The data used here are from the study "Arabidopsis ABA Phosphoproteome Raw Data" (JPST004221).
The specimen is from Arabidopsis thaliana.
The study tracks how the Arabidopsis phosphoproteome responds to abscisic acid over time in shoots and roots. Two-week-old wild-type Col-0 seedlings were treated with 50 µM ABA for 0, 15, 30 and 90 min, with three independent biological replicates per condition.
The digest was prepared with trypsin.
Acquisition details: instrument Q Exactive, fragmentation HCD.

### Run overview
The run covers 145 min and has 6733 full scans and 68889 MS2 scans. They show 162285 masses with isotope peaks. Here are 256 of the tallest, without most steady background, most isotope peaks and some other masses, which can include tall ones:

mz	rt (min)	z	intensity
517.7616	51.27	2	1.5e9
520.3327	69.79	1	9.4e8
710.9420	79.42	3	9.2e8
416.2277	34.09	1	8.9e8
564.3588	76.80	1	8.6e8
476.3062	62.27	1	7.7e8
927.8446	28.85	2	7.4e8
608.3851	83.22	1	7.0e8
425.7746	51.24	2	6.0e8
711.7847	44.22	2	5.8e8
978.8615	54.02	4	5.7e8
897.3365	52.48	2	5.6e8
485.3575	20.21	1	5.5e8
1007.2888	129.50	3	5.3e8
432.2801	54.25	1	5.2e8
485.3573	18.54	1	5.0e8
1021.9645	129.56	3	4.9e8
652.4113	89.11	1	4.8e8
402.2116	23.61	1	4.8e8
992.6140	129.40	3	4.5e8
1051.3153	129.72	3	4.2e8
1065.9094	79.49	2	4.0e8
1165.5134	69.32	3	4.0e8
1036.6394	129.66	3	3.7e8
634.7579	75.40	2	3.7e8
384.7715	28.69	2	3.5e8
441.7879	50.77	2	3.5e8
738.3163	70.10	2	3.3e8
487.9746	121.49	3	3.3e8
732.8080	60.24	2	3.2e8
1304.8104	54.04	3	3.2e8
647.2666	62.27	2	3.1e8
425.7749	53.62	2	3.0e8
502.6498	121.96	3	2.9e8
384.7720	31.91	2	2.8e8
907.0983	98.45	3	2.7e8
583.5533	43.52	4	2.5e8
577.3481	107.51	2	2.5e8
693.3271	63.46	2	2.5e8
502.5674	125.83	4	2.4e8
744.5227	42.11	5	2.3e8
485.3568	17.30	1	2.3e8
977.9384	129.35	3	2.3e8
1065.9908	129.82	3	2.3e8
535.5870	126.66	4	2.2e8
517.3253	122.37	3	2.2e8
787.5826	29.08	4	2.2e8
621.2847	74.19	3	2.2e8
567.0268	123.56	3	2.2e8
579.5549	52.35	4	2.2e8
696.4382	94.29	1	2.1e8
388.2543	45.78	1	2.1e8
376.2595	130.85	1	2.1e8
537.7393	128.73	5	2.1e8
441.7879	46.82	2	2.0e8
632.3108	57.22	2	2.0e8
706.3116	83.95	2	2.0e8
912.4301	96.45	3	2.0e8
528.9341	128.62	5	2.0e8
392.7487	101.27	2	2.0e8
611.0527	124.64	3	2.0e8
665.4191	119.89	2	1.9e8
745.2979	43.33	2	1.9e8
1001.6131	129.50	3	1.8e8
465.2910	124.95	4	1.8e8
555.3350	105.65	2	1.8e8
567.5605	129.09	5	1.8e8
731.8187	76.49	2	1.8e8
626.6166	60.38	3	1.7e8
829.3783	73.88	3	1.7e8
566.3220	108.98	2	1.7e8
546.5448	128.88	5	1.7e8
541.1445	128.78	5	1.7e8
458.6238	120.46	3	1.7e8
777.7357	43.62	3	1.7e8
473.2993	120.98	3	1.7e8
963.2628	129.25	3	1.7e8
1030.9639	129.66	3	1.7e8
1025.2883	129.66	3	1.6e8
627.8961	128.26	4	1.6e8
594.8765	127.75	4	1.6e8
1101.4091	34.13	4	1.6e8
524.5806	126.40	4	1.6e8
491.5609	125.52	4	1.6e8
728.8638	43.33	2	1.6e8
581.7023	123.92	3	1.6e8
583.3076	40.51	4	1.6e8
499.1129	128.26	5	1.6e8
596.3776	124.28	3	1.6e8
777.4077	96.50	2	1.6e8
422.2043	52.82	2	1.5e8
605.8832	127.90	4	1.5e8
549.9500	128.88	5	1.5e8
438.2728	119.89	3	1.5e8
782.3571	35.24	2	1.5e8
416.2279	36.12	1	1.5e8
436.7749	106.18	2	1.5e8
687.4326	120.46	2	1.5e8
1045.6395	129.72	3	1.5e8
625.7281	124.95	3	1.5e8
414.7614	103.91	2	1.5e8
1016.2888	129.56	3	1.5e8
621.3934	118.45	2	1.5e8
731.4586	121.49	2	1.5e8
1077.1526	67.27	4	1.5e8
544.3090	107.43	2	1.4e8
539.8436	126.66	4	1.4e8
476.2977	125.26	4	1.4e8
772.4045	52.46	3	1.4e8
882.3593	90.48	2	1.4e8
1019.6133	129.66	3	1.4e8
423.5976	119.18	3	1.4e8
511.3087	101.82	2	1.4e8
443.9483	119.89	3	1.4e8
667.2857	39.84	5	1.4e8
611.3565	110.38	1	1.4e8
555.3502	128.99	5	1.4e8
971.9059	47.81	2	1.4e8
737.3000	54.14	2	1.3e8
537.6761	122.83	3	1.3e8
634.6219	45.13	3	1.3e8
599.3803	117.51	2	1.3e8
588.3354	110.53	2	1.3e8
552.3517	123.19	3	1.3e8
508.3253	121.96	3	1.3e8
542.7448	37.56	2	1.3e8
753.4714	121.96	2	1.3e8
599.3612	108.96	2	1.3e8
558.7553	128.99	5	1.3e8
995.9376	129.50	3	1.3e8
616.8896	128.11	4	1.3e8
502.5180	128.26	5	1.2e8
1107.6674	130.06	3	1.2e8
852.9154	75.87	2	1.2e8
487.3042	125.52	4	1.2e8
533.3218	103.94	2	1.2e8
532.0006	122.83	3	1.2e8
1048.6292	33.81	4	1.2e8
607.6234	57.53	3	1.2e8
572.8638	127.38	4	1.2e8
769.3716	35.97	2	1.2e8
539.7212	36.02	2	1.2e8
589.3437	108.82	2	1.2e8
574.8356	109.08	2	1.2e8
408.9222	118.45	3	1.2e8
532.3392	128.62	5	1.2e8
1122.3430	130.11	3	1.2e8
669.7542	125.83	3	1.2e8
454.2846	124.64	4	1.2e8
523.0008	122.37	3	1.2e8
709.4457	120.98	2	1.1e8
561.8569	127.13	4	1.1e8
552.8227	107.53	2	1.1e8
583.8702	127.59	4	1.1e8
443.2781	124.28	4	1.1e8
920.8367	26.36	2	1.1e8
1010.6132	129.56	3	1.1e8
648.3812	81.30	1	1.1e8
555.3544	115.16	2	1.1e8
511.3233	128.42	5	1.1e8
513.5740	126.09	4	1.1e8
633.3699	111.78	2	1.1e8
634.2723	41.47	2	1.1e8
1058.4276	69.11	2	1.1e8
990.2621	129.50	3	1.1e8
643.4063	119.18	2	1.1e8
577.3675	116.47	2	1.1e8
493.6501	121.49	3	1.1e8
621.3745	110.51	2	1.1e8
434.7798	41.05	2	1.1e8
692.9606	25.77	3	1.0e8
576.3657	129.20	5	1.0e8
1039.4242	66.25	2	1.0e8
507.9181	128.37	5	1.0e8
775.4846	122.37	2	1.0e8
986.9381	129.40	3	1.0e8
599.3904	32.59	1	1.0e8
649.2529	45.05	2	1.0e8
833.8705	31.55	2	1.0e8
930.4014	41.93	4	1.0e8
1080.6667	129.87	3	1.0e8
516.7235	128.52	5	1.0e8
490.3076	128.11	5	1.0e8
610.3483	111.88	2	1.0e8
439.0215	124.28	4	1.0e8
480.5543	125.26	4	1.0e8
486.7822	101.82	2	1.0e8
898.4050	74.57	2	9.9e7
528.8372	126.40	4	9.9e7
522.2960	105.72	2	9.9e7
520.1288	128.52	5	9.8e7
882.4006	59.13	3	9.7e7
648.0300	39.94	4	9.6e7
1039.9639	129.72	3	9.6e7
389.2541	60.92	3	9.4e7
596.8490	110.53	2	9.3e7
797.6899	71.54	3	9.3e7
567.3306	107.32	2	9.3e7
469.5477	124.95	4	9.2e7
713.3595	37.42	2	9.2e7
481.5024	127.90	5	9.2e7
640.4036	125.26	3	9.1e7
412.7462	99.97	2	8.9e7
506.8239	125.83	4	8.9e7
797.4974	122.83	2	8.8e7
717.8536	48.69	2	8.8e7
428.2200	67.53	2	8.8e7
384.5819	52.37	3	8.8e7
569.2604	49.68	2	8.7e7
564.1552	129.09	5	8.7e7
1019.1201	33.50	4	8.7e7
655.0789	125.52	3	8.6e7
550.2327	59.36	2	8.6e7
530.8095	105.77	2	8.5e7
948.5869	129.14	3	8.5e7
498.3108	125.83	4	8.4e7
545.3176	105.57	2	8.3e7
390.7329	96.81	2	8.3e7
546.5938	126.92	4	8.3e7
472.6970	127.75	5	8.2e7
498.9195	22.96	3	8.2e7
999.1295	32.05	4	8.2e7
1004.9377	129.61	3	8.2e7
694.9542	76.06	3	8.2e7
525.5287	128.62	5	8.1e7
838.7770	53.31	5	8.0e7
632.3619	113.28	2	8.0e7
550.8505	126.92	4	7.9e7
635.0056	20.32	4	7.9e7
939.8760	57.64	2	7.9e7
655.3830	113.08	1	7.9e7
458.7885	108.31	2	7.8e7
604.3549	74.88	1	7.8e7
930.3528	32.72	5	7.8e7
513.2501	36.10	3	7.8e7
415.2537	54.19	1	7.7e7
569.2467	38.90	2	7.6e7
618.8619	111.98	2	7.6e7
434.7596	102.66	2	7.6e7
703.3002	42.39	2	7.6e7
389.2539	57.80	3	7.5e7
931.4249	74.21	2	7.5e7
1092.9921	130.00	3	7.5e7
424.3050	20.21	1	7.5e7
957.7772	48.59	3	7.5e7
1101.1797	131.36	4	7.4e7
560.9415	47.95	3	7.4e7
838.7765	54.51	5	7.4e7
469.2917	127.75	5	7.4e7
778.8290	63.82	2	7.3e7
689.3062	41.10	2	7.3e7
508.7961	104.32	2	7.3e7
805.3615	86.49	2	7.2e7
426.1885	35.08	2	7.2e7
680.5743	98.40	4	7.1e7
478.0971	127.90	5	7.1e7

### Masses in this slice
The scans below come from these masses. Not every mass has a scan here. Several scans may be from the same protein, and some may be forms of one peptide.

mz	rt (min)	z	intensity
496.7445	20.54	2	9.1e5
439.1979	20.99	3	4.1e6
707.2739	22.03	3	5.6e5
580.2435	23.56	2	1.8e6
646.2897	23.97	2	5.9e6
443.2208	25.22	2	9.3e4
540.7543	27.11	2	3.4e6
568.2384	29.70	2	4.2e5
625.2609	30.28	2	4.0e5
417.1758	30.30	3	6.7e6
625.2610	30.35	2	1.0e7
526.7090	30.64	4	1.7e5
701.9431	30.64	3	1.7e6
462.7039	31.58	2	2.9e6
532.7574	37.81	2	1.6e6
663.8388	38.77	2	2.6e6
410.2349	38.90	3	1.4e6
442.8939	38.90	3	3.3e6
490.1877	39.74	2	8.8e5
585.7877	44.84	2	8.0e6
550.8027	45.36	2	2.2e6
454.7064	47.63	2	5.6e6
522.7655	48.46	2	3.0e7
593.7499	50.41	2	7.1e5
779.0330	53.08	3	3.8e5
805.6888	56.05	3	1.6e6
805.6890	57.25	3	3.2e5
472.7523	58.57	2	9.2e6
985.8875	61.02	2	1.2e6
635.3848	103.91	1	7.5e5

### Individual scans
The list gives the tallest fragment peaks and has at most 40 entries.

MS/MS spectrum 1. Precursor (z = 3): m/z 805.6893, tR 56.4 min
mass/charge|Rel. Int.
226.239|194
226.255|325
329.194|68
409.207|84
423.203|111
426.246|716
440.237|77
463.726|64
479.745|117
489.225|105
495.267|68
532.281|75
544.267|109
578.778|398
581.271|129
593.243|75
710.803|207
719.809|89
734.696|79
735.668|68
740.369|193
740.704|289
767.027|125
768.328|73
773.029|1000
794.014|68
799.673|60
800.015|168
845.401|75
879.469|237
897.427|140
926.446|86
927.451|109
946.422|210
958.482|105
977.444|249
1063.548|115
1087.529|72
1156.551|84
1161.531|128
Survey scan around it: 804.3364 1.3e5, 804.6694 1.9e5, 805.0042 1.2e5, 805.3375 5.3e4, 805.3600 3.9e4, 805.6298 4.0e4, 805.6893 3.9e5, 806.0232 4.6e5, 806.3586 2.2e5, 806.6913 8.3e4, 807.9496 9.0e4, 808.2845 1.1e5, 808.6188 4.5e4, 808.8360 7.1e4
Marked peaks: 329.194 -> y3 | 423.203 -> b9^2 | 426.246 -> y4 | 440.237 -> y9-H3PO4^2 | 479.745 -> b10^2 | 489.225 -> y9^2 | 495.267 -> y5-H3PO4 | 532.281 -> y11-H3PO4^2 | 544.267 -> b11^2 | 578.778 -> b12-H3PO4^2 | 581.271 -> y11^2 | 593.243 -> y5 | 710.803 -> b14-H2O^2 | 719.809 -> b14^2 | 768.328 -> b15^2 | 773.029 -> prec-H3PO4^3 | 800.015 -> prec-NH3^3 | 845.401 -> b9 | 879.469 -> y9-H3PO4 | 946.422 -> b19-H3PO4^2 | 958.482 -> b10 | 977.444 -> y9 | 1063.548 -> y11-H3PO4 | 1087.529 -> b11 | 1156.551 -> b12-H3PO4 | 1161.531 -> y11
Assignment: IGGSHAANHLES(ph)PSPSSLS(ph)PPGR
Chance of being right: 90%
From: SRM102 (srm102, Q9FYB2)

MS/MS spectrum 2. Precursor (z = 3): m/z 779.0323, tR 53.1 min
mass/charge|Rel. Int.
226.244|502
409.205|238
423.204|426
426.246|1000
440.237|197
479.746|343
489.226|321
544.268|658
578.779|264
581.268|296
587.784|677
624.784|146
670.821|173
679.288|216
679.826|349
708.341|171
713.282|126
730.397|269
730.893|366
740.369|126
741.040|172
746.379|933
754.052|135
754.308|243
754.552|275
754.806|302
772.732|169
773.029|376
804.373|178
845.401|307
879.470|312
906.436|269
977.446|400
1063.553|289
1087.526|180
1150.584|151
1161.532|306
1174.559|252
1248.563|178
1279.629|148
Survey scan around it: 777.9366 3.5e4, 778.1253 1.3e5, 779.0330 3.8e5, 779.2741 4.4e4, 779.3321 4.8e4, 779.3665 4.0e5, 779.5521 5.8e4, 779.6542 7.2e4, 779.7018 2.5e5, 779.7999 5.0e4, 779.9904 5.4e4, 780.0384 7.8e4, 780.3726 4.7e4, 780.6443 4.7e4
Relative to scan 1, the neutral mass is about 79.97 Da lighter. Shared peaks include scan 1's b10^2, b11, b11^2, y4, y9, y9^2, y11 and y11^2. Moved by the same mass, divided by the ion's charge: scan 1's b14^2 to 679.826.
Marked peaks: 423.204 -> b9^2 | 426.246 -> y4 | 440.237 -> y9-H3PO4^2 | 479.746 -> b10^2 | 489.226 -> y9^2 | 544.268 -> b11^2 | 578.779 -> b12-H2O^2 | 581.268 -> y11^2 | 587.784 -> b12^2 | 624.784 -> y12^2 | 670.821 -> b14-H2O^2 | 679.826 -> b14^2 | 708.341 -> b8 | 746.379 -> prec-H3PO4^3 | 773.029 -> prec-H2O^3 | 845.401 -> b9 | 879.470 -> y9-H3PO4 | 906.436 -> b19-H3PO4^2 | 977.446 -> y9 | 1063.553 -> y11-H3PO4 | 1087.526 -> b11 | 1150.584 -> y12-H3PO4 | 1161.532 -> y11 | 1174.559 -> b12 | 1248.563 -> y12 | 1279.629 -> y13-H3PO4
Assignment: IGGSHAANHLESPSPSSLS(ph)PPGR
Chance of being right: 80%
Other candidates: IGGSHAANHLESPSPSS(ph)LSPPGR (10%)
Same sequence; the site is what is uncertain.
From: SRM102 (srm102, Q9FYB2)

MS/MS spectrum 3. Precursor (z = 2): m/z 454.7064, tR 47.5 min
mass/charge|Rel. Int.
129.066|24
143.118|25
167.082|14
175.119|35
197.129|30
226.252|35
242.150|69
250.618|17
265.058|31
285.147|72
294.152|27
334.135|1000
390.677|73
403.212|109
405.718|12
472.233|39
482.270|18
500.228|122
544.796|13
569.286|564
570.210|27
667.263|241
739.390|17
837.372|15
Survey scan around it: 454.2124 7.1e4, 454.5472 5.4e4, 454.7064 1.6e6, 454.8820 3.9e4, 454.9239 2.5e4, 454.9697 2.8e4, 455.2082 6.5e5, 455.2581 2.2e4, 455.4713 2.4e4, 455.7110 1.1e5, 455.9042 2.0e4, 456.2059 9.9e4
Marked peaks: 129.066 -> b2 | 175.119 -> y1 | 242.150 -> b3 | 265.058 -> int. PS(ph) | 285.147 -> y5-H3PO4^2 | 334.135 -> y5^2 | 390.677 -> y6^2 | 403.212 -> y3 | 405.718 -> prec-H3PO4^2 | 472.233 -> y4-H3PO4 | 569.286 -> y5-H3PO4 | 570.210 -> y4 | 667.263 -> y5 | 739.390 -> y7-H3PO4 | 837.372 -> y7
Assignment: AGLPS(ph)PMR
Chance of being right: 99%
From: SRM102 (srm102, Q9FYB2)

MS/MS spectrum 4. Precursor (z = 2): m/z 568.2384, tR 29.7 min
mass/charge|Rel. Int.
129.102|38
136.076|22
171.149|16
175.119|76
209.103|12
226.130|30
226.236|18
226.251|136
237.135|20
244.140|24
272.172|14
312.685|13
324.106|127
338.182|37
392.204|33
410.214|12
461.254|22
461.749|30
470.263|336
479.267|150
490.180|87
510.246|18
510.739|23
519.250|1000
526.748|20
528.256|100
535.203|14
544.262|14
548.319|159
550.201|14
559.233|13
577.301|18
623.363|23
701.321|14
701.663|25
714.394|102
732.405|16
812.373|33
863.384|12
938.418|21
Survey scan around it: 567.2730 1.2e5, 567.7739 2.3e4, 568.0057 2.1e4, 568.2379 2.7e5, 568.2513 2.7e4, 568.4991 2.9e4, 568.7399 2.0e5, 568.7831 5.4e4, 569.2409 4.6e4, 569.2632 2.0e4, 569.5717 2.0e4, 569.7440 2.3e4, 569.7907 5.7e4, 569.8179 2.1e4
Marked peaks: 136.076 -> Y immonium | 175.119 -> y1 | 226.130 -> b2-H3PO4 | 324.106 -> b2 | 338.182 -> y2 | 519.250 -> prec-H3PO4^2 | 548.319 -> y4 | 559.233 -> prec-H2O^2 | 714.394 -> y6-H3PO4 | 812.373 -> y6 | 863.384 -> b7-H3PO4
Assignment: RS(ph)PS(ph)PLYR
Chance of being right: 90%
Other candidates: S(ph)RPS(ph)PLYR (5%)
The order of two neighbouring residues is in doubt.
From: SRM102 (srm102, Q9FYB2)

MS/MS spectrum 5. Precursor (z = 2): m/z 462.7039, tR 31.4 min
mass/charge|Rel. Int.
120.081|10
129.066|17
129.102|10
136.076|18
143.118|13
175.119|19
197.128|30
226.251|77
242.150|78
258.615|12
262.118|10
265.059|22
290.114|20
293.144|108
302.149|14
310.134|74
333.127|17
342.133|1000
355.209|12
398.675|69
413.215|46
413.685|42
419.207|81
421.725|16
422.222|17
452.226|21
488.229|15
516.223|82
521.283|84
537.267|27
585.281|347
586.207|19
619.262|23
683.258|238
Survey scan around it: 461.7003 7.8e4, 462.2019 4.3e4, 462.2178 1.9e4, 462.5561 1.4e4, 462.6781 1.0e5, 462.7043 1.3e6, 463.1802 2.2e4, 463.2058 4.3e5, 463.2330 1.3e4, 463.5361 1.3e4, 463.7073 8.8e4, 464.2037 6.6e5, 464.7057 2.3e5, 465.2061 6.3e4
Relative to scan 3, this peptide measures about 16.00 Da heavier. Shared peaks include that scan's b2, b3 and y1. Shifted by that mass, divided by the ion's charge: that scan's y3 to 419.207, y4 to 586.207, y5 to 683.258, y5^2 to 342.133, y6^2 to 398.675.
Marked peaks: 129.066 -> b2 | 175.119 -> y1 | 242.150 -> b3 | 265.059 -> int. PS(ph) | 293.144 -> y5-H3PO4^2 | 310.134 -> y5-CH4SO^2 | 333.127 -> y5-H2O^2 | 342.133 -> y5^2 | 355.209 -> y3-CH4SO | 398.675 -> y6^2 | 419.207 -> y3 | 488.229 -> y4-H3PO4 | 585.281 -> y5-H3PO4 | 586.207 -> y4 | 619.262 -> y5-CH4SO | 683.258 -> y5
Assignment: AGLPS(ph)PM(ox)R
Chance of being right: 99%
From: SRM102 (srm102, Q9FYB2)

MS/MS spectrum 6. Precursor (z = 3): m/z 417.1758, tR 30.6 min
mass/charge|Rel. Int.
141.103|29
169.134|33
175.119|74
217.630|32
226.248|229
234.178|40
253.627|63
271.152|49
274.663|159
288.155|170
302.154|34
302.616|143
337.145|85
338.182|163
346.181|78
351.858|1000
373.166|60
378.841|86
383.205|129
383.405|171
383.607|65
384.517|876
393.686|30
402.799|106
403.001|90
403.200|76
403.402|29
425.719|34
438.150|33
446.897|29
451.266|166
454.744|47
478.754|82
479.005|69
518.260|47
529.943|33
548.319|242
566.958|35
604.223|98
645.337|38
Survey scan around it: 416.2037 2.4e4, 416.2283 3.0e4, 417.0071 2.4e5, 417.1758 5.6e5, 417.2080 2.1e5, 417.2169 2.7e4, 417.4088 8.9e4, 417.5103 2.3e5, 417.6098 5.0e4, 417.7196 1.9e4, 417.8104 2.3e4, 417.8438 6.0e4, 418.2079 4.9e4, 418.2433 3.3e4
Against scan 4, the neutral mass is about 114.04 Da heavier. Shared peaks include scan 4's y1, y2 and y4. Shifted by that mass: scan 4's b2 to 438.150 (b3 here).
Marked peaks: 175.119 -> y1 | 271.152 -> b2 | 274.663 -> y4^2 | 302.616 -> b5-H3PO4^2 | 338.182 -> y2 | 384.517 -> prec-H3PO4^3 | 438.150 -> b3 | 451.266 -> y3 | 548.319 -> y4 | 604.223 -> b5-H3PO4
Assignment: NRS(ph)PS(ph)PLYR
Chance of being right: 99%
From: SRM102 (srm102, Q9FYB2)

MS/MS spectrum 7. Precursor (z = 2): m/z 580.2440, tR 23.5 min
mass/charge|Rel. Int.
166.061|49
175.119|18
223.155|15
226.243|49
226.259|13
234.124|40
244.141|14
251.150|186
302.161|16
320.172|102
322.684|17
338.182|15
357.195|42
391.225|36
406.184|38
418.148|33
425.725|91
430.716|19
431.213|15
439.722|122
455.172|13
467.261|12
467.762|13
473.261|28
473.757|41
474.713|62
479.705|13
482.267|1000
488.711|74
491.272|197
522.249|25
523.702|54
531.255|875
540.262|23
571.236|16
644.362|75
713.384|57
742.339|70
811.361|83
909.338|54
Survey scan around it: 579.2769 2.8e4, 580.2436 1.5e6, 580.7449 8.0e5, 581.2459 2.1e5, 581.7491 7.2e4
Marked peaks: 175.119 -> y1 | 223.155 -> a2 | 244.141 -> y2-H3PO4 | 251.150 -> b2 | 320.172 -> b3-H3PO4 | 322.684 -> y5-H3PO4^2 | 406.184 -> y6-H3PO4^2 | 418.148 -> b3 | 455.172 -> y6^2 | 474.713 -> y7-H3PO4^2 | 523.702 -> y7^2 | 531.255 -> prec-H3PO4^2 | 571.236 -> prec-H2O^2 | 644.362 -> y5-H3PO4 | 742.339 -> y5 | 811.361 -> y6-H3PO4 | 909.338 -> y6
Assignment: IHS(ph)PFRS(ph)R
Chance of being right: 99%
From: SRM102 (srm102, Q9FYB2)

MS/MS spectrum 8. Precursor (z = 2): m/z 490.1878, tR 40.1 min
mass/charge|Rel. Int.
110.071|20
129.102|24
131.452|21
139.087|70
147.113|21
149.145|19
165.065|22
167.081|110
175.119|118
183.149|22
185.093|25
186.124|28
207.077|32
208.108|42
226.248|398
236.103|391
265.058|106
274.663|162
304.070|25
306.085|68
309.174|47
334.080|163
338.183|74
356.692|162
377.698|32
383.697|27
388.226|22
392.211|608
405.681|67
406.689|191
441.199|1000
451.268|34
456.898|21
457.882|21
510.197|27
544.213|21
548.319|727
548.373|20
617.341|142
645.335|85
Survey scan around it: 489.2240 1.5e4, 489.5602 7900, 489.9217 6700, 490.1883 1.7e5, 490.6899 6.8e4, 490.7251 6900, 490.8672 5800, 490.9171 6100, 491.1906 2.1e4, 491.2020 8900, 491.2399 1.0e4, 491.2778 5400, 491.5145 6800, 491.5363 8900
Relative to scan 4, this peptide measures about 156.10 Da lighter. The peaks in common include that scan's y1, y2 and y4.
Marked peaks: 167.081 -> b2-H3PO4 | 175.119 -> y1 | 265.058 -> b2 | 274.663 -> y4^2 | 309.174 -> y5-H3PO4^2 | 334.080 -> b3-H3PO4 | 338.183 -> y2 | 406.689 -> y6^2 | 441.199 -> prec-H3PO4^2 | 451.268 -> y3 | 544.213 -> b5-H3PO4 | 548.319 -> y4 | 617.341 -> y5-H3PO4
Assignment: S(ph)PS(ph)PLYR
Chance of being right: 99%
From: SRM102 (srm102, Q9FYB2)

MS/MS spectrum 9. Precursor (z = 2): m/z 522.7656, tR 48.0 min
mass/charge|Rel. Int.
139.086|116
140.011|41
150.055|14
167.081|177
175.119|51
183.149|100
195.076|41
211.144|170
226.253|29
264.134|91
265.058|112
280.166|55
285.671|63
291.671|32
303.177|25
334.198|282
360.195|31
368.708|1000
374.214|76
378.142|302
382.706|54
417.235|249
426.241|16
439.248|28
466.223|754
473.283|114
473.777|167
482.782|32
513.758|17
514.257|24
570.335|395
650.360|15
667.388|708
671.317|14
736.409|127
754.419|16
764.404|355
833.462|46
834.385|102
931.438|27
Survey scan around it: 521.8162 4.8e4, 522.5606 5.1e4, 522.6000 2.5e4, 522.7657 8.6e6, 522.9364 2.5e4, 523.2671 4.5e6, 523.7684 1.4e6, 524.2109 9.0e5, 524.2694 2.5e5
Marked peaks: 175.119 -> y1 | 183.149 -> a2 | 211.144 -> b2 | 265.058 -> int. PS(ph) | 280.166 -> b3-H3PO4 | 285.671 -> y5^2 | 303.177 -> y2 | 334.198 -> y6^2 | 368.708 -> y7-H3PO4^2 | 374.214 -> y3 | 378.142 -> b3 | 417.235 -> y8-H3PO4^2 | 466.223 -> y8^2 | 473.283 -> y4 | 473.777 -> prec-H3PO4^2 | 513.758 -> prec-H2O^2 | 514.257 -> prec-NH3^2 | 570.335 -> y5 | 650.360 -> y6-NH3 | 667.388 -> y6 | 671.317 -> b6 | 736.409 -> y7-H3PO4 | 833.462 -> y8-H3PO4 | 834.385 -> y7 | 931.438 -> y8
Assignment: LPS(ph)PPVAQR
Chance of being right: 99%
From: SRM102 (srm102, Q9FYB2)

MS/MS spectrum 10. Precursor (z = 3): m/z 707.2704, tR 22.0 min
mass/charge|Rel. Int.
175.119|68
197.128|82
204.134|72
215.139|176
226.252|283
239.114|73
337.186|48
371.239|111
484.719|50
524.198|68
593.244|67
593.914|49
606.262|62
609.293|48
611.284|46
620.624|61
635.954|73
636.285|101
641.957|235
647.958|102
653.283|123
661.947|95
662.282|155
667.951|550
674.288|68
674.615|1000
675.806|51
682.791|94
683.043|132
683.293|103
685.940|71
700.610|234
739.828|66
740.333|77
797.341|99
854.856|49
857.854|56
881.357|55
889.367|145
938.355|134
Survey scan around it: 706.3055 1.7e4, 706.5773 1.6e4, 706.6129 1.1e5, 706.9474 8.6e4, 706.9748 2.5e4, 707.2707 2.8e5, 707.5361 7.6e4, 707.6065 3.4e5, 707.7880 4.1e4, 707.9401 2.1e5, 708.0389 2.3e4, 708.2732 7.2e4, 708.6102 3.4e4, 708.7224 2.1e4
Marked peaks: 175.119 -> y1 | 239.114 -> b2 | 371.239 -> y3 | 484.719 -> b8^2 | 606.262 -> b10^2 | 674.615 -> prec-H3PO4^3 | 685.940 -> prec-CH4SO^3 | 857.854 -> y14^2
Assignment: HTS(ph)PSHIKQDGS(ph)M(ox)S(ph)PVR
Chance of being right: 30%
From: SRM102 (srm102, Q9FYB2), if the peptide is right

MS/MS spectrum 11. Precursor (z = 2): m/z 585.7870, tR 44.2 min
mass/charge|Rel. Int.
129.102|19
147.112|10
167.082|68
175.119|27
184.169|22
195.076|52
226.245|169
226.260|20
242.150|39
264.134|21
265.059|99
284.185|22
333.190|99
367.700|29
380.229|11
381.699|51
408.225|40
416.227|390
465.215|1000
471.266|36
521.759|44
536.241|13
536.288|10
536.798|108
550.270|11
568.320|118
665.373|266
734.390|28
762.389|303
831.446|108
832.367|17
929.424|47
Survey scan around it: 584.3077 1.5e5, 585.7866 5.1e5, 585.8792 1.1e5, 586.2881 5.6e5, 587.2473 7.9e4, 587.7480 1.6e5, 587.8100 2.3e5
Marked peaks: 175.119 -> y1 | 242.150 -> b3 | 265.059 -> int. PS(ph) | 333.190 -> y6^2 | 367.700 -> y7-H3PO4^2 | 408.225 -> b5-H3PO4 | 416.227 -> y8-H3PO4^2 | 465.215 -> y8^2 | 471.266 -> y4 | 521.759 -> y9^2 | 536.798 -> prec-H3PO4^2 | 550.270 -> y10^2 | 568.320 -> y5 | 665.373 -> y6 | 734.390 -> y7-H3PO4 | 831.446 -> y8-H3PO4 | 832.367 -> y7 | 929.424 -> y8
Assignment: AGLPS(ph)PPPAQR
Chance of being right: 99%
From: SRM102 (srm102, Q9FYB2)

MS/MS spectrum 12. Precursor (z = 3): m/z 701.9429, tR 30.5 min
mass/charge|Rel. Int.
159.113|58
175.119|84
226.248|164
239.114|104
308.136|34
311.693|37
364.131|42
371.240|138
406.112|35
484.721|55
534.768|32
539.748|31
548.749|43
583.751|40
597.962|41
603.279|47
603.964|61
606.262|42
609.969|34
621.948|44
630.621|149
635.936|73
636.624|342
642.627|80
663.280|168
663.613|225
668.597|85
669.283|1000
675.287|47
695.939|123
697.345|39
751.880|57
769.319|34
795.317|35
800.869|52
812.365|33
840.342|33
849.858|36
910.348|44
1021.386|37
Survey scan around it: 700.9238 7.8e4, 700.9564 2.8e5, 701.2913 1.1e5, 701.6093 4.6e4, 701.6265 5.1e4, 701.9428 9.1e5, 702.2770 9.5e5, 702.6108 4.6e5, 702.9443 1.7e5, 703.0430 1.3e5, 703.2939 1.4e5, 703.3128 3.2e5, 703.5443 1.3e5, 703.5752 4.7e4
Marked peaks: 175.119 -> y1 | 239.114 -> b2 | 308.136 -> b3-H3PO4 | 364.131 -> b6^2 | 371.240 -> y3 | 406.112 -> b3 | 484.721 -> b8^2 | 539.748 -> b9-H2O^2 | 548.749 -> b9^2 | 583.751 -> y10-H3PO4^2 | 606.262 -> b10^2 | 669.283 -> y5 | 695.939 -> prec-H2O^3 | 795.317 -> y7-H3PO4 | 800.869 -> y14-H3PO4^2 | 840.342 -> b7 | 849.858 -> y14^2 | 910.348 -> y8-H3PO4
Assignment: HTS(ph)PSHIKQDGS(ph)MS(ph)PVR
Chance of being right: 98%
From: SRM102 (srm102, Q9FYB2)

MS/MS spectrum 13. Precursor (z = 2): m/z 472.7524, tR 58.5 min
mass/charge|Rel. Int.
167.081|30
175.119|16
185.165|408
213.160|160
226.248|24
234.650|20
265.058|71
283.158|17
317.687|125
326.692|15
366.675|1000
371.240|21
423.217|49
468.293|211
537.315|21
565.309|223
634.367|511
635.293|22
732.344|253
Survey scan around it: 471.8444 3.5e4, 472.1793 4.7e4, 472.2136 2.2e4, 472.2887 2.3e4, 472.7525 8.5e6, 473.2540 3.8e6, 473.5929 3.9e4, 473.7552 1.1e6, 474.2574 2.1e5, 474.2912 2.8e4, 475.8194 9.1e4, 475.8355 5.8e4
Marked peaks: 175.119 -> y1 | 185.165 -> a2 | 213.160 -> b2 | 234.650 -> y4^2 | 265.058 -> int. PS(ph) | 317.687 -> y6-H3PO4^2 | 366.675 -> y6^2 | 371.240 -> y3 | 423.217 -> y7^2 | 468.293 -> y4 | 537.315 -> y5-H3PO4 | 634.367 -> y6-H3PO4 | 635.293 -> y5 | 732.344 -> y6
Assignment: VLPS(ph)PPVR
Chance of being right: 99%
From: SRM102 (srm102, Q9FYB2)

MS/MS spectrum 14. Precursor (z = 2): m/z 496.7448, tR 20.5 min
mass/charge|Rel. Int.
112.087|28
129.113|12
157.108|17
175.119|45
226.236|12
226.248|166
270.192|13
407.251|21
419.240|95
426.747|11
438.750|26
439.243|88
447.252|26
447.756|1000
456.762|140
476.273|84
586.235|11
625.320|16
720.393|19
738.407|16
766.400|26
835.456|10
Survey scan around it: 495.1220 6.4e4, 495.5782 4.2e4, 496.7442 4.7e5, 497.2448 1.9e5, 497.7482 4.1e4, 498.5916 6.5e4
Marked peaks: 112.087 -> R-NH3 immonium | 129.113 -> a1 | 157.108 -> y1-H2O | 175.119 -> y1 | 270.192 -> b2 | 407.251 -> b3 | 419.240 -> y3 | 447.756 -> prec-H3PO4^2 | 476.273 -> b4-H3PO4 | 586.235 -> y4 | 625.320 -> y5-H3PO4 | 720.393 -> b6-H3PO4 | 738.407 -> y6-H3PO4
Assignment: RIHS(ph)PFR
Chance of being right: 99%
From: SRM102 (srm102, Q9FYB2)

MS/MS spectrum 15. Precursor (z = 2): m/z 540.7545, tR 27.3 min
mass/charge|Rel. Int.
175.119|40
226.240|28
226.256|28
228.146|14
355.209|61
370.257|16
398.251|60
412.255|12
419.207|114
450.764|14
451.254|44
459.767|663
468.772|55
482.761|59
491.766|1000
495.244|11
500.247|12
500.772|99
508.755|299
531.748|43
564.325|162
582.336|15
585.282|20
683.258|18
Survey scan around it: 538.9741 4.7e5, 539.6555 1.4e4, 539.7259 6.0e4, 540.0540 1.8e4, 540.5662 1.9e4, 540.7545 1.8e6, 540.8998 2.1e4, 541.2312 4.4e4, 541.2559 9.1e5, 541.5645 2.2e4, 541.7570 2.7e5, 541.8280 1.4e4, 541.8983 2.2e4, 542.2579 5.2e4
Against scan 5, the neutral mass is about 156.10 Da heavier. Recurring here: that scan's y1, y3 and y5. Moved by the same mass: scan 5's b3 to 398.251 (b4 here).
Marked peaks: 175.119 -> y1 | 228.146 -> b2 | 355.209 -> y3-CH4SO | 370.257 -> a4 | 398.251 -> b4 | 419.207 -> y3 | 491.766 -> prec-H3PO4^2 | 508.755 -> prec-CH4SO^2 | 531.748 -> prec-H2O^2 | 564.325 -> b6-H3PO4 | 585.282 -> y5-H3PO4 | 683.258 -> y5
Assignment: RAGLPS(ph)PM(ox)R
Chance of being right: 99%
From: SRM102 (srm102, Q9FYB2)

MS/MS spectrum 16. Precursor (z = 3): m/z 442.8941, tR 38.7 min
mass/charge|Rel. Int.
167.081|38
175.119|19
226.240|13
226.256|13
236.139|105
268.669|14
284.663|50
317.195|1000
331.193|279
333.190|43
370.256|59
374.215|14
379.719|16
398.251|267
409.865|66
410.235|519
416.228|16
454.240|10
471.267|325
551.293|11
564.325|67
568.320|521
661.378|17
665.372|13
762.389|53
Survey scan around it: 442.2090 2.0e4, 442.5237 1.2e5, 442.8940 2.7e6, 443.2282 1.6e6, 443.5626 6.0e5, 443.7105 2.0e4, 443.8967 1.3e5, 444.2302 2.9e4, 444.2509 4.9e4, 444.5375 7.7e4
Compared with scan 11, this peptide measures about 156.10 Da heavier. Recurring here: scan 11's y1, y4, y5, y6 and y6^2. Moved by the same mass: scan 11's b3 to 398.251 (b4 here).
Marked peaks: 175.119 -> y1 | 236.139 -> y4^2 | 284.663 -> y5^2 | 331.193 -> b7-H3PO4^2 | 333.190 -> y6^2 | 370.256 -> a4 | 374.215 -> y3 | 379.719 -> b8-H3PO4^2 | 398.251 -> b4 | 410.235 -> prec-H3PO4^3 | 416.228 -> y8-H3PO4^2 | 454.240 -> y4-NH3 | 471.267 -> y4 | 551.293 -> y5-NH3 | 564.325 -> b6-H3PO4 | 568.320 -> y5 | 661.378 -> b7-H3PO4 | 665.372 -> y6
Assignment: RAGLPS(ph)PPPAQR
Chance of being right: 99%
From: SRM102 (srm102, Q9FYB2)

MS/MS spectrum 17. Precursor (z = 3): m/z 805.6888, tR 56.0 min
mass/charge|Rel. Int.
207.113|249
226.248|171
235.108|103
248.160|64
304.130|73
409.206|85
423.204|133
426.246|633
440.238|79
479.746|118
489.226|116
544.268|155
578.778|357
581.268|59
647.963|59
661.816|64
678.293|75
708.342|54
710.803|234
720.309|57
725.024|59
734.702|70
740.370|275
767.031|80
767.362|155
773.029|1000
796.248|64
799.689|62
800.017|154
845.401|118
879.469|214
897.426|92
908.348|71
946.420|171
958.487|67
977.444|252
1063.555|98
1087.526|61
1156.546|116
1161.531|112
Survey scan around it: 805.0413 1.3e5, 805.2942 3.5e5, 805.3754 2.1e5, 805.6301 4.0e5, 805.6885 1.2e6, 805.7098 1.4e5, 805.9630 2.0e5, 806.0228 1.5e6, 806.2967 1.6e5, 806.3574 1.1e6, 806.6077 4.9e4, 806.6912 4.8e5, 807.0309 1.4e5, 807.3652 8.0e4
The same precursor as scan 1 and at about the same time. Shared peaks include scan 1's b10^2, b11, b11^2, y4, y9, y9^2, y11 and y11^2.
Marked peaks: 423.204 -> b9^2 | 426.246 -> y4 | 440.238 -> y9-H3PO4^2 | 479.746 -> b10^2 | 489.226 -> y9^2 | 544.268 -> b11^2 | 578.778 -> b12-H3PO4^2 | 581.268 -> y11^2 | 708.342 -> b8 | 710.803 -> b14-H2O^2 | 773.029 -> prec-H3PO4^3 | 799.689 -> prec-H2O^3 | 800.017 -> prec-NH3^3 | 845.401 -> b9 | 879.469 -> y9-H3PO4 | 946.420 -> b19-H3PO4^2 | 958.487 -> b10 | 977.444 -> y9 | 1063.555 -> y11-H3PO4 | 1087.526 -> b11 | 1156.546 -> b12-H3PO4 | 1161.531 -> y11
Assignment: IGGSHAANHLES(ph)PSPSSLS(ph)PPGR
Chance of being right: 75%
Other candidates: IGGSHAANHLES(ph)PSPSS(ph)LSPPGR (10%); IGGSHAANHLES(ph)PSPS(ph)SLSPPGR (5%)
Same sequence; the site is what is uncertain.
From: SRM102 (srm102, Q9FYB2)

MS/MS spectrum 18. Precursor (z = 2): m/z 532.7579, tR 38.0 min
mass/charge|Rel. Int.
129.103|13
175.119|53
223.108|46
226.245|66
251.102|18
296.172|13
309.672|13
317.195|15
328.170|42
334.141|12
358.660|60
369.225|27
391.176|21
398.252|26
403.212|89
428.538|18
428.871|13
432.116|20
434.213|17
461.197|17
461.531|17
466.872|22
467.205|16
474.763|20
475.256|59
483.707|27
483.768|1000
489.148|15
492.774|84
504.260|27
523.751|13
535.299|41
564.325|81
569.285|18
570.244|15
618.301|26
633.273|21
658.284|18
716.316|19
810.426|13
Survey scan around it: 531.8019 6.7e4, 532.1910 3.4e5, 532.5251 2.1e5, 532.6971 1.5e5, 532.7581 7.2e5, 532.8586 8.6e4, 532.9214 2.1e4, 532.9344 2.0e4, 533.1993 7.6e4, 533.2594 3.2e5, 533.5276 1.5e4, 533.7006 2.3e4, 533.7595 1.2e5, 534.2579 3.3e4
Compared with scan 15, this peptide measures about 15.99 Da lighter. Shared peaks include that scan's b4 and y1. Moved by the same mass: scan 15's y3 to 403.212.
Marked peaks: 175.119 -> y1 | 334.141 -> y5^2 | 398.252 -> b4 | 403.212 -> y3 | 483.768 -> prec-H3PO4^2 | 523.751 -> prec-H2O^2 | 564.325 -> b6-H3PO4 | 569.285 -> y5-H3PO4 | 810.426 -> y8-H3PO4
Assignment: RAGLPS(ph)PMR
Chance of being right: 99%
From: SRM102 (srm102, Q9FYB2)

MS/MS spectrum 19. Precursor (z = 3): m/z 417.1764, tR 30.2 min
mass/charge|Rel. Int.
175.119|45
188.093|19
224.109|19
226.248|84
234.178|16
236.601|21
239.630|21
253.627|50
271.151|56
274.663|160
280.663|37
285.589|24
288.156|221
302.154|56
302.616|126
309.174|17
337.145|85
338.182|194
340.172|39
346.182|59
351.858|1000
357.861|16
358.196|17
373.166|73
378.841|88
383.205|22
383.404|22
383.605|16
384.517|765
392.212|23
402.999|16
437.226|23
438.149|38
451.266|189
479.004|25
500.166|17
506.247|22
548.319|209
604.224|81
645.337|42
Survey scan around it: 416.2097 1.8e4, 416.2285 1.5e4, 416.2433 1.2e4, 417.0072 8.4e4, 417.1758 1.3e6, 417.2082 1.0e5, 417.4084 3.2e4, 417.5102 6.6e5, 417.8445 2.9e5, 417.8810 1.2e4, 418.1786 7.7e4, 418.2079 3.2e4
The same precursor as scan 6 and at about the same time. Recurring here: that scan's b2, b3, y1, y2, y3, y4 and y4^2.
Marked peaks: 175.119 -> y1 | 271.151 -> b2 | 274.663 -> y4^2 | 302.616 -> b5-H3PO4^2 | 309.174 -> y5-H3PO4^2 | 338.182 -> y2 | 340.172 -> b3-H3PO4 | 384.517 -> prec-H3PO4^3 | 437.226 -> b4-H3PO4 | 438.149 -> b3 | 451.266 -> y3 | 548.319 -> y4 | 604.224 -> b5-H3PO4
Assignment: NRS(ph)PS(ph)PLYR
Chance of being right: 99%
From: SRM102 (srm102, Q9FYB2)

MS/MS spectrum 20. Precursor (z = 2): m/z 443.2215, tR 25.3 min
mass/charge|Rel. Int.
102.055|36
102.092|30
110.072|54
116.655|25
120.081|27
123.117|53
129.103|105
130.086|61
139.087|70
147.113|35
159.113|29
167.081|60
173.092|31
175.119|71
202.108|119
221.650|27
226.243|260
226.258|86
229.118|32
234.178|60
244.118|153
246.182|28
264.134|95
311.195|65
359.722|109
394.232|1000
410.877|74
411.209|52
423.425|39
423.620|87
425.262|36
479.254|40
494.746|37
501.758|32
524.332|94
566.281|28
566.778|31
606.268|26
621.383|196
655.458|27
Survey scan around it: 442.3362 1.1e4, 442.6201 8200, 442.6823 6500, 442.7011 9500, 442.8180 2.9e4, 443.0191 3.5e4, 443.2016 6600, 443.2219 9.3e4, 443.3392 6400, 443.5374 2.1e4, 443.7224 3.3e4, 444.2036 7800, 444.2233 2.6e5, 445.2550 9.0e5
Marked peaks: 110.072 -> H immonium | 167.081 -> b2-H3PO4 | 175.119 -> y1 | 264.134 -> b3-H3PO4 | 311.195 -> y5^2 | 359.722 -> y6^2 | 394.232 -> prec-H3PO4^2 | 425.262 -> y3 | 524.332 -> y4 | 621.383 -> y5
Assignment: S(ph)PPVLHR
Chance of being right: 90%
Other candidates: S(ph)PPVIHR (10%)
The sequence fits with Ile and with Leu.
From: SRM102 (srm102, Q9FYB2)

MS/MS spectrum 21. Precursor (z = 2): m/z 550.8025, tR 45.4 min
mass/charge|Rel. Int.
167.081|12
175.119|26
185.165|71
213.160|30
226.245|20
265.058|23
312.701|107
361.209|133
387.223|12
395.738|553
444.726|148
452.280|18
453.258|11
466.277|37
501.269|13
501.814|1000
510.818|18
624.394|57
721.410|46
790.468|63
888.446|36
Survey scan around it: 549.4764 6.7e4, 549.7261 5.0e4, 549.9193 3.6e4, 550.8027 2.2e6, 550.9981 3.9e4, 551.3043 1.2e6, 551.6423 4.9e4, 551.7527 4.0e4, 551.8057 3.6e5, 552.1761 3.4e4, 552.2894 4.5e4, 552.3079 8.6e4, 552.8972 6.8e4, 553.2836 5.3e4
Compared with scan 13, this peptide measures about 156.10 Da heavier. The peaks in common include scan 13's b2 and y1. Moved by the same mass, divided by the ion's charge: scan 13's y4 to 624.394 (y5 here), y4^2 to 312.701 (y5^2 here), y6 to 888.446 (y7 here), y6^2 to 444.726 (y7^2 here), y7^2 to 501.269 (y8^2 here).
Marked peaks: 175.119 -> y1 | 185.165 -> a2 | 213.160 -> b2 | 265.058 -> int. PS(ph) | 312.701 -> y5^2 | 395.738 -> y7-H3PO4^2 | 444.726 -> y7^2 | 452.280 -> y8-H3PO4^2 | 501.269 -> y8^2 | 501.814 -> prec-H3PO4^2 | 624.394 -> y5 | 790.468 -> y7-H3PO4 | 888.446 -> y7
Assignment: VLPS(ph)PPVRR
Chance of being right: 99%
From: SRM102 (srm102, Q9FYB2)

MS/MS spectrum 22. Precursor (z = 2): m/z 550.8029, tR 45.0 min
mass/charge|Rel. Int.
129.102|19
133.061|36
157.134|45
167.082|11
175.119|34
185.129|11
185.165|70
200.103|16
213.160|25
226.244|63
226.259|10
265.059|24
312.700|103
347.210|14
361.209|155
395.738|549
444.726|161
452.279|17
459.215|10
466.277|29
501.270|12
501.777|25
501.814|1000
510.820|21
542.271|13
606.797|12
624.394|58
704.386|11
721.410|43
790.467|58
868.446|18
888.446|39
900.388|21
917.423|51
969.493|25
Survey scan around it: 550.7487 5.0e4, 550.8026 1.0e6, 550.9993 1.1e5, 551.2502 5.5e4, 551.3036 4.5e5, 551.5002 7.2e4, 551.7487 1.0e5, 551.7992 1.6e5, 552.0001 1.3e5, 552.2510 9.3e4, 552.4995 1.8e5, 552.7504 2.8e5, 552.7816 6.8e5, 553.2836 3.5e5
Same precursor as scan 21 and at about the same time. Shared peaks include that scan's b2, y1, y5, y5^2, y7, y7^2 and y8^2.
Marked peaks: 175.119 -> y1 | 185.165 -> a2 | 213.160 -> b2 | 265.059 -> int. PS(ph) | 312.700 -> y5^2 | 347.210 -> y6-H3PO4^2 | 395.738 -> y7-H3PO4^2 | 444.726 -> y7^2 | 452.279 -> y8-H3PO4^2 | 501.270 -> y8^2 | 501.814 -> prec-H3PO4^2 | 624.394 -> y5 | 790.467 -> y7-H3PO4 | 888.446 -> y7
Assignment: VLPS(ph)PPVRR
Chance of being right: 99%
From: SRM102 (srm102, Q9FYB2)

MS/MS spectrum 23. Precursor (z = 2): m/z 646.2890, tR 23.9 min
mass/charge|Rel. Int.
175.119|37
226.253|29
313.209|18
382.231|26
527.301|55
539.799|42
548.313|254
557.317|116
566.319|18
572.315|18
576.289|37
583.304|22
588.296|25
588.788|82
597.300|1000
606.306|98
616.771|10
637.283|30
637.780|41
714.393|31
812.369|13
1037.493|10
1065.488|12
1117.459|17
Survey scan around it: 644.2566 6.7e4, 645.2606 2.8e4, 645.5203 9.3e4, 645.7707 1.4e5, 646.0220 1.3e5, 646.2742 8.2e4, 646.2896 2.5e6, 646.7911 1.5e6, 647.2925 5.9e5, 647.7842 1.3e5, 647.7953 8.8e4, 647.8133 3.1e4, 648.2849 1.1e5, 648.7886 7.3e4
Marked peaks: 175.119 -> y1 | 313.209 -> b2 | 382.231 -> b3-H3PO4 | 597.300 -> prec-H3PO4^2 | 637.283 -> prec-H2O^2 | 637.780 -> prec-NH3^2 | 714.393 -> y6-H3PO4 | 812.369 -> y6 | 1037.493 -> y8-H3PO4 | 1117.459 -> b8
Assignment: RRS(ph)PS(ph)PLYR
Chance of being right: 99%
From: SRM102 (srm102, Q9FYB2)

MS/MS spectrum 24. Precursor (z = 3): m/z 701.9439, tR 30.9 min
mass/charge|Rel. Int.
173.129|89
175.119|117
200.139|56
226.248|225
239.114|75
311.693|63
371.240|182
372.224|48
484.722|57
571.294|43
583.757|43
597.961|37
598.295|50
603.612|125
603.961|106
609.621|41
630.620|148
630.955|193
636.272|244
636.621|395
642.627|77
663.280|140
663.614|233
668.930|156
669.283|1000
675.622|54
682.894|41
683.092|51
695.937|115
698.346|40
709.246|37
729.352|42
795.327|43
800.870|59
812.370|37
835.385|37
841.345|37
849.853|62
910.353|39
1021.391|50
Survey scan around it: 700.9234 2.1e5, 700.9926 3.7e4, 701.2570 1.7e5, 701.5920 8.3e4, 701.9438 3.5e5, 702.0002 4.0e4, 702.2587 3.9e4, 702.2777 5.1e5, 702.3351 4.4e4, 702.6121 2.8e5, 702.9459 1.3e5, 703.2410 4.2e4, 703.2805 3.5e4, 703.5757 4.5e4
The same precursor as scan 12 and at about the same time. Shared peaks include that scan's b2, b8^2, y1, y3, y5 and y14^2.
Marked peaks: 175.119 -> y1 | 239.114 -> b2 | 371.240 -> y3 | 484.722 -> b8^2 | 583.757 -> y10-H3PO4^2 | 669.283 -> y5 | 695.937 -> prec-H2O^3 | 709.246 -> b6-H2O | 795.327 -> y7-H3PO4 | 800.870 -> y14-H3PO4^2 | 841.345 -> y14-NH3^2 | 849.853 -> y14^2 | 910.353 -> y8-H3PO4
Assignment: HTS(ph)PSHIKQDGS(ph)MS(ph)PVR
Chance of being right: 95%
From: SRM102 (srm102, Q9FYB2)

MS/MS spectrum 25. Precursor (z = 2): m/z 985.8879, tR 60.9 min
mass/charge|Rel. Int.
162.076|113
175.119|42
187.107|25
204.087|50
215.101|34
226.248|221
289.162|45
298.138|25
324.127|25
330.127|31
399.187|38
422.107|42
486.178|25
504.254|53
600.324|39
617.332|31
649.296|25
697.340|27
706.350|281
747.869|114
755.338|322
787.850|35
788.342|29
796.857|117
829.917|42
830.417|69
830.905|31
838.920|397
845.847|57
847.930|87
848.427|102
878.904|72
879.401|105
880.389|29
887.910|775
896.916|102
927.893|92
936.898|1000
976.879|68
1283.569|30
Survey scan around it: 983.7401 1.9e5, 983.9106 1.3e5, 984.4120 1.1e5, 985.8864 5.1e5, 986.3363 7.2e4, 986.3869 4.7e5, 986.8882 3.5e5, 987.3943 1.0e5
Marked peaks: 175.119 -> y1 | 289.162 -> y3 | 504.254 -> y5 | 617.332 -> y6 | 649.296 -> y11^2 | 706.350 -> y13-H3PO4^2 | 755.338 -> y13^2 | 796.857 -> y14-H3PO4^2 | 845.847 -> y14^2 | 936.898 -> prec-H3PO4^2 | 976.879 -> prec-H2O^2
Assignment: S(ph)LT(ph)PDEERVS(ph)LSQGGR
Chance of being right: 85%
From: SRM102 (srm102, Q9FYB2)

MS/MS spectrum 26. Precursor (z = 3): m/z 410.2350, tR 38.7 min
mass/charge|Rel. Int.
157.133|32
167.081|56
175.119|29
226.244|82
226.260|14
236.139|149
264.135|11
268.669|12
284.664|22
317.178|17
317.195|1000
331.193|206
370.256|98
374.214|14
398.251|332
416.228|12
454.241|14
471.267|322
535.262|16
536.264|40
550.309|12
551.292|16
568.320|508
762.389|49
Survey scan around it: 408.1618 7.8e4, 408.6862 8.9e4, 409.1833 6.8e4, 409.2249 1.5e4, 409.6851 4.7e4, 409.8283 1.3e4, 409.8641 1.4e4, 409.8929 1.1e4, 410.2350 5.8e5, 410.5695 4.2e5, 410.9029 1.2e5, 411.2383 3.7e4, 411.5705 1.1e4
Marked peaks: 167.081 -> int. PS(-h2o) | 175.119 -> y1 | 236.139 -> y4^2 | 264.135 -> int. PS(-h2o)P | 284.664 -> y5^2 | 331.193 -> b7^2 | 370.256 -> a4 | 374.214 -> y3 | 398.251 -> b4 | 416.228 -> y8^2 | 454.241 -> y4-NH3 | 471.267 -> y4 | 551.292 -> y5-NH3 | 568.320 -> y5
Assignment: RAGLPS(-h2o)PPPAQR
Chance of being right: 40%
From: SRM102 (srm102, Q9FYB2), if the peptide is right

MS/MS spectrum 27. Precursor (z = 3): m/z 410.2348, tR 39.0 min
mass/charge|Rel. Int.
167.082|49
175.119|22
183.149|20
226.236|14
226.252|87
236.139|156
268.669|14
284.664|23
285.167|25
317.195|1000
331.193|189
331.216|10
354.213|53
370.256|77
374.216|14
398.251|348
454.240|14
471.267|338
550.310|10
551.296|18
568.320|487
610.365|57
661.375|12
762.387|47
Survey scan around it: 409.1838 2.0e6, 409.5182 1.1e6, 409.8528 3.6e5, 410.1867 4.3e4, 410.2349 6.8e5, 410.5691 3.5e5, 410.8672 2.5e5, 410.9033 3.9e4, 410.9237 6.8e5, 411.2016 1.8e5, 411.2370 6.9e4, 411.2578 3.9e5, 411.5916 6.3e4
Against scan 16, the neutral mass is about 97.98 Da lighter. Shared peaks include that scan's b4, y1, y3, y4, y4^2, y5 and y5^2.
Marked peaks: 167.082 -> int. PS(-h2o) | 175.119 -> y1 | 236.139 -> y4^2 | 284.664 -> y5^2 | 285.167 -> b3 | 331.193 -> b7^2 | 370.256 -> a4 | 374.216 -> y3 | 398.251 -> b4 | 454.240 -> y4-NH3 | 471.267 -> y4 | 551.296 -> y5-NH3 | 568.320 -> y5 | 661.375 -> b7
Assignment: RAGLPS(-h2o)PPPAQR
Chance of being right: 85%
From: SRM102 (srm102, Q9FYB2)

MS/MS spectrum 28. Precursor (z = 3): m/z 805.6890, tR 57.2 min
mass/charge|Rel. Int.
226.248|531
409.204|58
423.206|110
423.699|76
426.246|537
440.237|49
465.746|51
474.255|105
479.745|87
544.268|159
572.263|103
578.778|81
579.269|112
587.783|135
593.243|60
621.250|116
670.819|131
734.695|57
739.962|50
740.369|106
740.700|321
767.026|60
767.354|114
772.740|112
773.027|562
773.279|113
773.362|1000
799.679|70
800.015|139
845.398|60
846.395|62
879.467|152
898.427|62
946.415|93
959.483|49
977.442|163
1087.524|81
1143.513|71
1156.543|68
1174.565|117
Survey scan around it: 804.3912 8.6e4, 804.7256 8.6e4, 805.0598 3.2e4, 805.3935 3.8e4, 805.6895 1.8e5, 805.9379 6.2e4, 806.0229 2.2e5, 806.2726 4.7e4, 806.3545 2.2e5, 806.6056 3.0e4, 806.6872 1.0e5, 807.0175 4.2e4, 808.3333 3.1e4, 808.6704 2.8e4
Same precursor as scan 1. A modification may sit on another residue here, which would move the fragments between the two sites. Shared peaks include scan 1's b9, b9^2, b10^2, b11, b11^2, y4, y5 and y9.
Marked peaks: 423.206 -> b9^2 | 426.246 -> y4 | 440.237 -> y9-H3PO4^2 | 479.745 -> b10^2 | 544.268 -> b11^2 | 572.263 -> y11-H3PO4^2 | 578.778 -> b12-H2O^2 | 579.269 -> b12-NH3^2 | 587.783 -> b12^2 | 593.243 -> y5 | 621.250 -> y11^2 | 670.819 -> b14-H3PO4^2 | 773.027 -> prec-H3PO4^3 | 773.362 -> prec-H3PO4^3 iso1 | 799.679 -> prec-H2O^3 | 800.015 -> prec-NH3^3 | 845.398 -> b9 | 846.395 -> b9 iso1 | 879.467 -> y9-H3PO4 | 946.415 -> b19-H3PO4^2 | 977.442 -> y9 | 1087.524 -> b11 | 1143.513 -> y11-H3PO4 | 1156.543 -> b12-H2O | 1174.565 -> b12
Assignment: IGGSHAANHLESPS(ph)PSSLS(ph)PPGR
Chance of being right: 85%
From: SRM102 (srm102, Q9FYB2)

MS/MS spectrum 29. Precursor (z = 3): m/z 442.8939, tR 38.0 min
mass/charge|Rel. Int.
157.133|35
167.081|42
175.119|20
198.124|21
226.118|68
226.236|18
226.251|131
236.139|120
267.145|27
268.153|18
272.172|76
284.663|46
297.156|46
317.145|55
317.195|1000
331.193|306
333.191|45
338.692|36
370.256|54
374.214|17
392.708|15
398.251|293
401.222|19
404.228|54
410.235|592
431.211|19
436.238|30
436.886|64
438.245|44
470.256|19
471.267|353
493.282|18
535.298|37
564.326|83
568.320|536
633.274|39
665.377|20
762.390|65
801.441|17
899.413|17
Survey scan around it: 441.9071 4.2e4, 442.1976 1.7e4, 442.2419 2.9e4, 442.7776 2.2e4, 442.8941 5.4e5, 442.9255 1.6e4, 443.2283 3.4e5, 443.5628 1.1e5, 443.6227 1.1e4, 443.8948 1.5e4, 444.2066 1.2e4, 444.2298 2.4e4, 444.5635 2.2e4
The same precursor as scan 16. Shared peaks include that scan's y1, y3, y4, y4^2, y5, y5^2, y6 and y6^2.
Marked peaks: 175.119 -> y1 | 236.139 -> y4^2 | 284.663 -> y5^2 | 297.156 -> int. PAQ | 331.193 -> b7-H3PO4^2 | 333.191 -> y6^2 | 370.256 -> a4 | 374.214 -> y3 | 398.251 -> b4 | 410.235 -> prec-H3PO4^3 | 436.886 -> prec-H2O^3 | 471.267 -> y4 | 564.326 -> b6-H3PO4 | 568.320 -> y5 | 665.377 -> y6
Assignment: RAGLPS(ph)PPPAQR
Chance of being right: 99%
From: SRM102 (srm102, Q9FYB2)

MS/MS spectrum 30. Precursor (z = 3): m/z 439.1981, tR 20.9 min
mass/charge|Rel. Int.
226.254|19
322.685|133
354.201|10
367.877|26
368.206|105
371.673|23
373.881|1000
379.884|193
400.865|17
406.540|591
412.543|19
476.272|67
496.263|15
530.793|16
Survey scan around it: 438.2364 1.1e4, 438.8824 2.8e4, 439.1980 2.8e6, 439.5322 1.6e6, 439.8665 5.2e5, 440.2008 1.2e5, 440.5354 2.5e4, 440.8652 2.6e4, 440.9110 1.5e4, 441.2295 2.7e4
Marked peaks: 322.685 -> y5-H3PO4^2 | 371.673 -> y5^2 | 406.540 -> prec-H3PO4^3 | 476.272 -> b4-H3PO4
Assignment: RIHS(ph)PFRS(ph)R
Chance of being right: 60%
From: SRM102 (srm102, Q9FYB2), if the peptide is right

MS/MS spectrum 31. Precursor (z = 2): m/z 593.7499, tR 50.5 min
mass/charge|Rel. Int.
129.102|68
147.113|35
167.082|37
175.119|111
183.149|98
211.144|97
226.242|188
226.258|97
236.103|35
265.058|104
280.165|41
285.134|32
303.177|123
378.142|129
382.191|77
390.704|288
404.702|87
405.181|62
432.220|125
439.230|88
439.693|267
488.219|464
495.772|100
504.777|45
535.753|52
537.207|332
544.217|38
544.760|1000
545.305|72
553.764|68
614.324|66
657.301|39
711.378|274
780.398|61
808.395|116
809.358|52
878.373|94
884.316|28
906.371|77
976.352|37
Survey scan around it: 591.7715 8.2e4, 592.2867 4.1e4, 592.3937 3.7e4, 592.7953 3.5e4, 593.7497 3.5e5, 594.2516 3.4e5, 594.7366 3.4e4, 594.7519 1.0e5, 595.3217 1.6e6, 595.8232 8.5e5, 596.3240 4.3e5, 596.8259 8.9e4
Marked peaks: 175.119 -> y1 | 183.149 -> a2 | 211.144 -> b2 | 265.058 -> int. PS(ph) | 280.165 -> b3-H3PO4 | 303.177 -> y2 | 378.142 -> b3 | 405.181 -> y6^2 | 432.220 -> y3 | 439.693 -> y7-H3PO4^2 | 488.219 -> y8-H3PO4^2 | 537.207 -> y8^2 | 544.217 -> b5-H3PO4 | 544.760 -> prec-H3PO4^2 | 545.305 -> y4 | 614.324 -> y5-H3PO4 | 657.301 -> b6-H3PO4 | 711.378 -> y6-H3PO4 | 809.358 -> y6 | 878.373 -> y7-H3PO4 | 884.316 -> b7 | 976.352 -> y7
Assignment: LPS(ph)PS(ph)IEQR
Chance of being right: 99%
From: SRM102 (srm102, Q9FYB2)

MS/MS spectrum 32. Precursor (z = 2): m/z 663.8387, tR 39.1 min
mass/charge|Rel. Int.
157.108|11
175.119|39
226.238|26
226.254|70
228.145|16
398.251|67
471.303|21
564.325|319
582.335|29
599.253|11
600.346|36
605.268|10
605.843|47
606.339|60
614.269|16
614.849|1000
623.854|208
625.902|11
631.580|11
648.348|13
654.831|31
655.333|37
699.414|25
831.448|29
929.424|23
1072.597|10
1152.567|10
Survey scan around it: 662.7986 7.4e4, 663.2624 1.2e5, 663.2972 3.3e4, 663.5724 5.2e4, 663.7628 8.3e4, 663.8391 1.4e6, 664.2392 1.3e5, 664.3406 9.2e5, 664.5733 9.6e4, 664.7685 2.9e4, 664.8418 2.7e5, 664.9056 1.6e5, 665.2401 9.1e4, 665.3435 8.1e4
Compared with scan 11, this peptide measures about 156.10 Da heavier. Recurring here: scan 11's y1 and y8. Moved by the same mass: scan 11's b3 to 398.251 (b4 here).
Marked peaks: 157.108 -> y1-H2O | 175.119 -> y1 | 228.145 -> b2 | 398.251 -> b4 | 564.325 -> b6-H3PO4 | 614.849 -> prec-H3PO4^2 | 648.348 -> y6-NH3 | 654.831 -> prec-H2O^2 | 655.333 -> prec-H2O^2 iso1 | 831.448 -> y8-H3PO4 | 929.424 -> y8 | 1072.597 -> y11-H3PO4
Assignment: RAGLPS(ph)PPPAQR
Chance of being right: 90%
From: SRM102 (srm102, Q9FYB2)

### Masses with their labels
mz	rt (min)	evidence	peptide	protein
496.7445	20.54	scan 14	RIHS(ph)PFR	srm102
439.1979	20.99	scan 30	RIHS(ph)PFRS(ph)R (uncertain)	srm102, if the peptide is right
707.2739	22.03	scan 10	HTS(ph)PSHIKQDGS(ph)M(ox)S(ph)PVR (only a guess)	srm102, if the peptide is right
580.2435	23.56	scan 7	IHS(ph)PFRS(ph)R	srm102
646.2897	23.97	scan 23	RRS(ph)PS(ph)PLYR	srm102
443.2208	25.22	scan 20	S(ph)PPVLHR	srm102
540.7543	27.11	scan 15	RAGLPS(ph)PM(ox)R	srm102
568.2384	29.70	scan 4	RS(ph)PS(ph)PLYR	srm102
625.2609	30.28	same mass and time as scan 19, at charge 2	NRS(ph)PS(ph)PLYR	srm102
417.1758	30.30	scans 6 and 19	NRS(ph)PS(ph)PLYR	srm102
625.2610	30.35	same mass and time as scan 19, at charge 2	NRS(ph)PS(ph)PLYR	srm102
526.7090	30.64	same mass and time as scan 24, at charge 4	HTS(ph)PSHIKQDGS(ph)MS(ph)PVR	srm102
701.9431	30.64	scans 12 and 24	HTS(ph)PSHIKQDGS(ph)MS(ph)PVR	srm102
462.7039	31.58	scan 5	AGLPS(ph)PM(ox)R	srm102
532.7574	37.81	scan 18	RAGLPS(ph)PMR	srm102
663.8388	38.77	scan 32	RAGLPS(ph)PPPAQR	srm102
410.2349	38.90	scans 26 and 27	RAGLPS(-h2o)PPPAQR	srm102
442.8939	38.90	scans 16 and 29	RAGLPS(ph)PPPAQR	srm102
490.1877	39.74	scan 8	S(ph)PS(ph)PLYR	srm102
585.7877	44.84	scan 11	AGLPS(ph)PPPAQR	srm102
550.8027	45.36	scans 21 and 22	VLPS(ph)PPVRR	srm102
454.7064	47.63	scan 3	AGLPS(ph)PMR	srm102
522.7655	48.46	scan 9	LPS(ph)PPVAQR	srm102
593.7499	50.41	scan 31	LPS(ph)PS(ph)IEQR	srm102
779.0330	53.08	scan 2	IGGSHAANHLESPSPSSLS(ph)PPGR (site uncertain)	srm102
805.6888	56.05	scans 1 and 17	IGGSHAANHLES(ph)PSPSSLS(ph)PPGR	srm102
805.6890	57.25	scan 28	IGGSHAANHLESPS(ph)PSSLS(ph)PPGR	srm102
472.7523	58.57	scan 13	VLPS(ph)PPVR	srm102
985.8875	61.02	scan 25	S(ph)LT(ph)PDEERVS(ph)LSQGGR	srm102
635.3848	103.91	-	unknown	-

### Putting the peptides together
- Scans 1, 2, 3, 4, 5, 6, 7, 8, 9, 11, 12, 13, 14, 15, 16, 17, 18, 19, 20, 21, 22, 23, 24, 25, 27, 28, 29, 31 and 32: 18 peptides of SRM102 (srm102, Q9FYB2). These scans cover residues 292-300, 405-413, 415-423, 458-475, 483-494, 502-533, 536-544, 547-579 and 638-644 of its 894 residues. Scans 10, 26 and 30 may belong here too.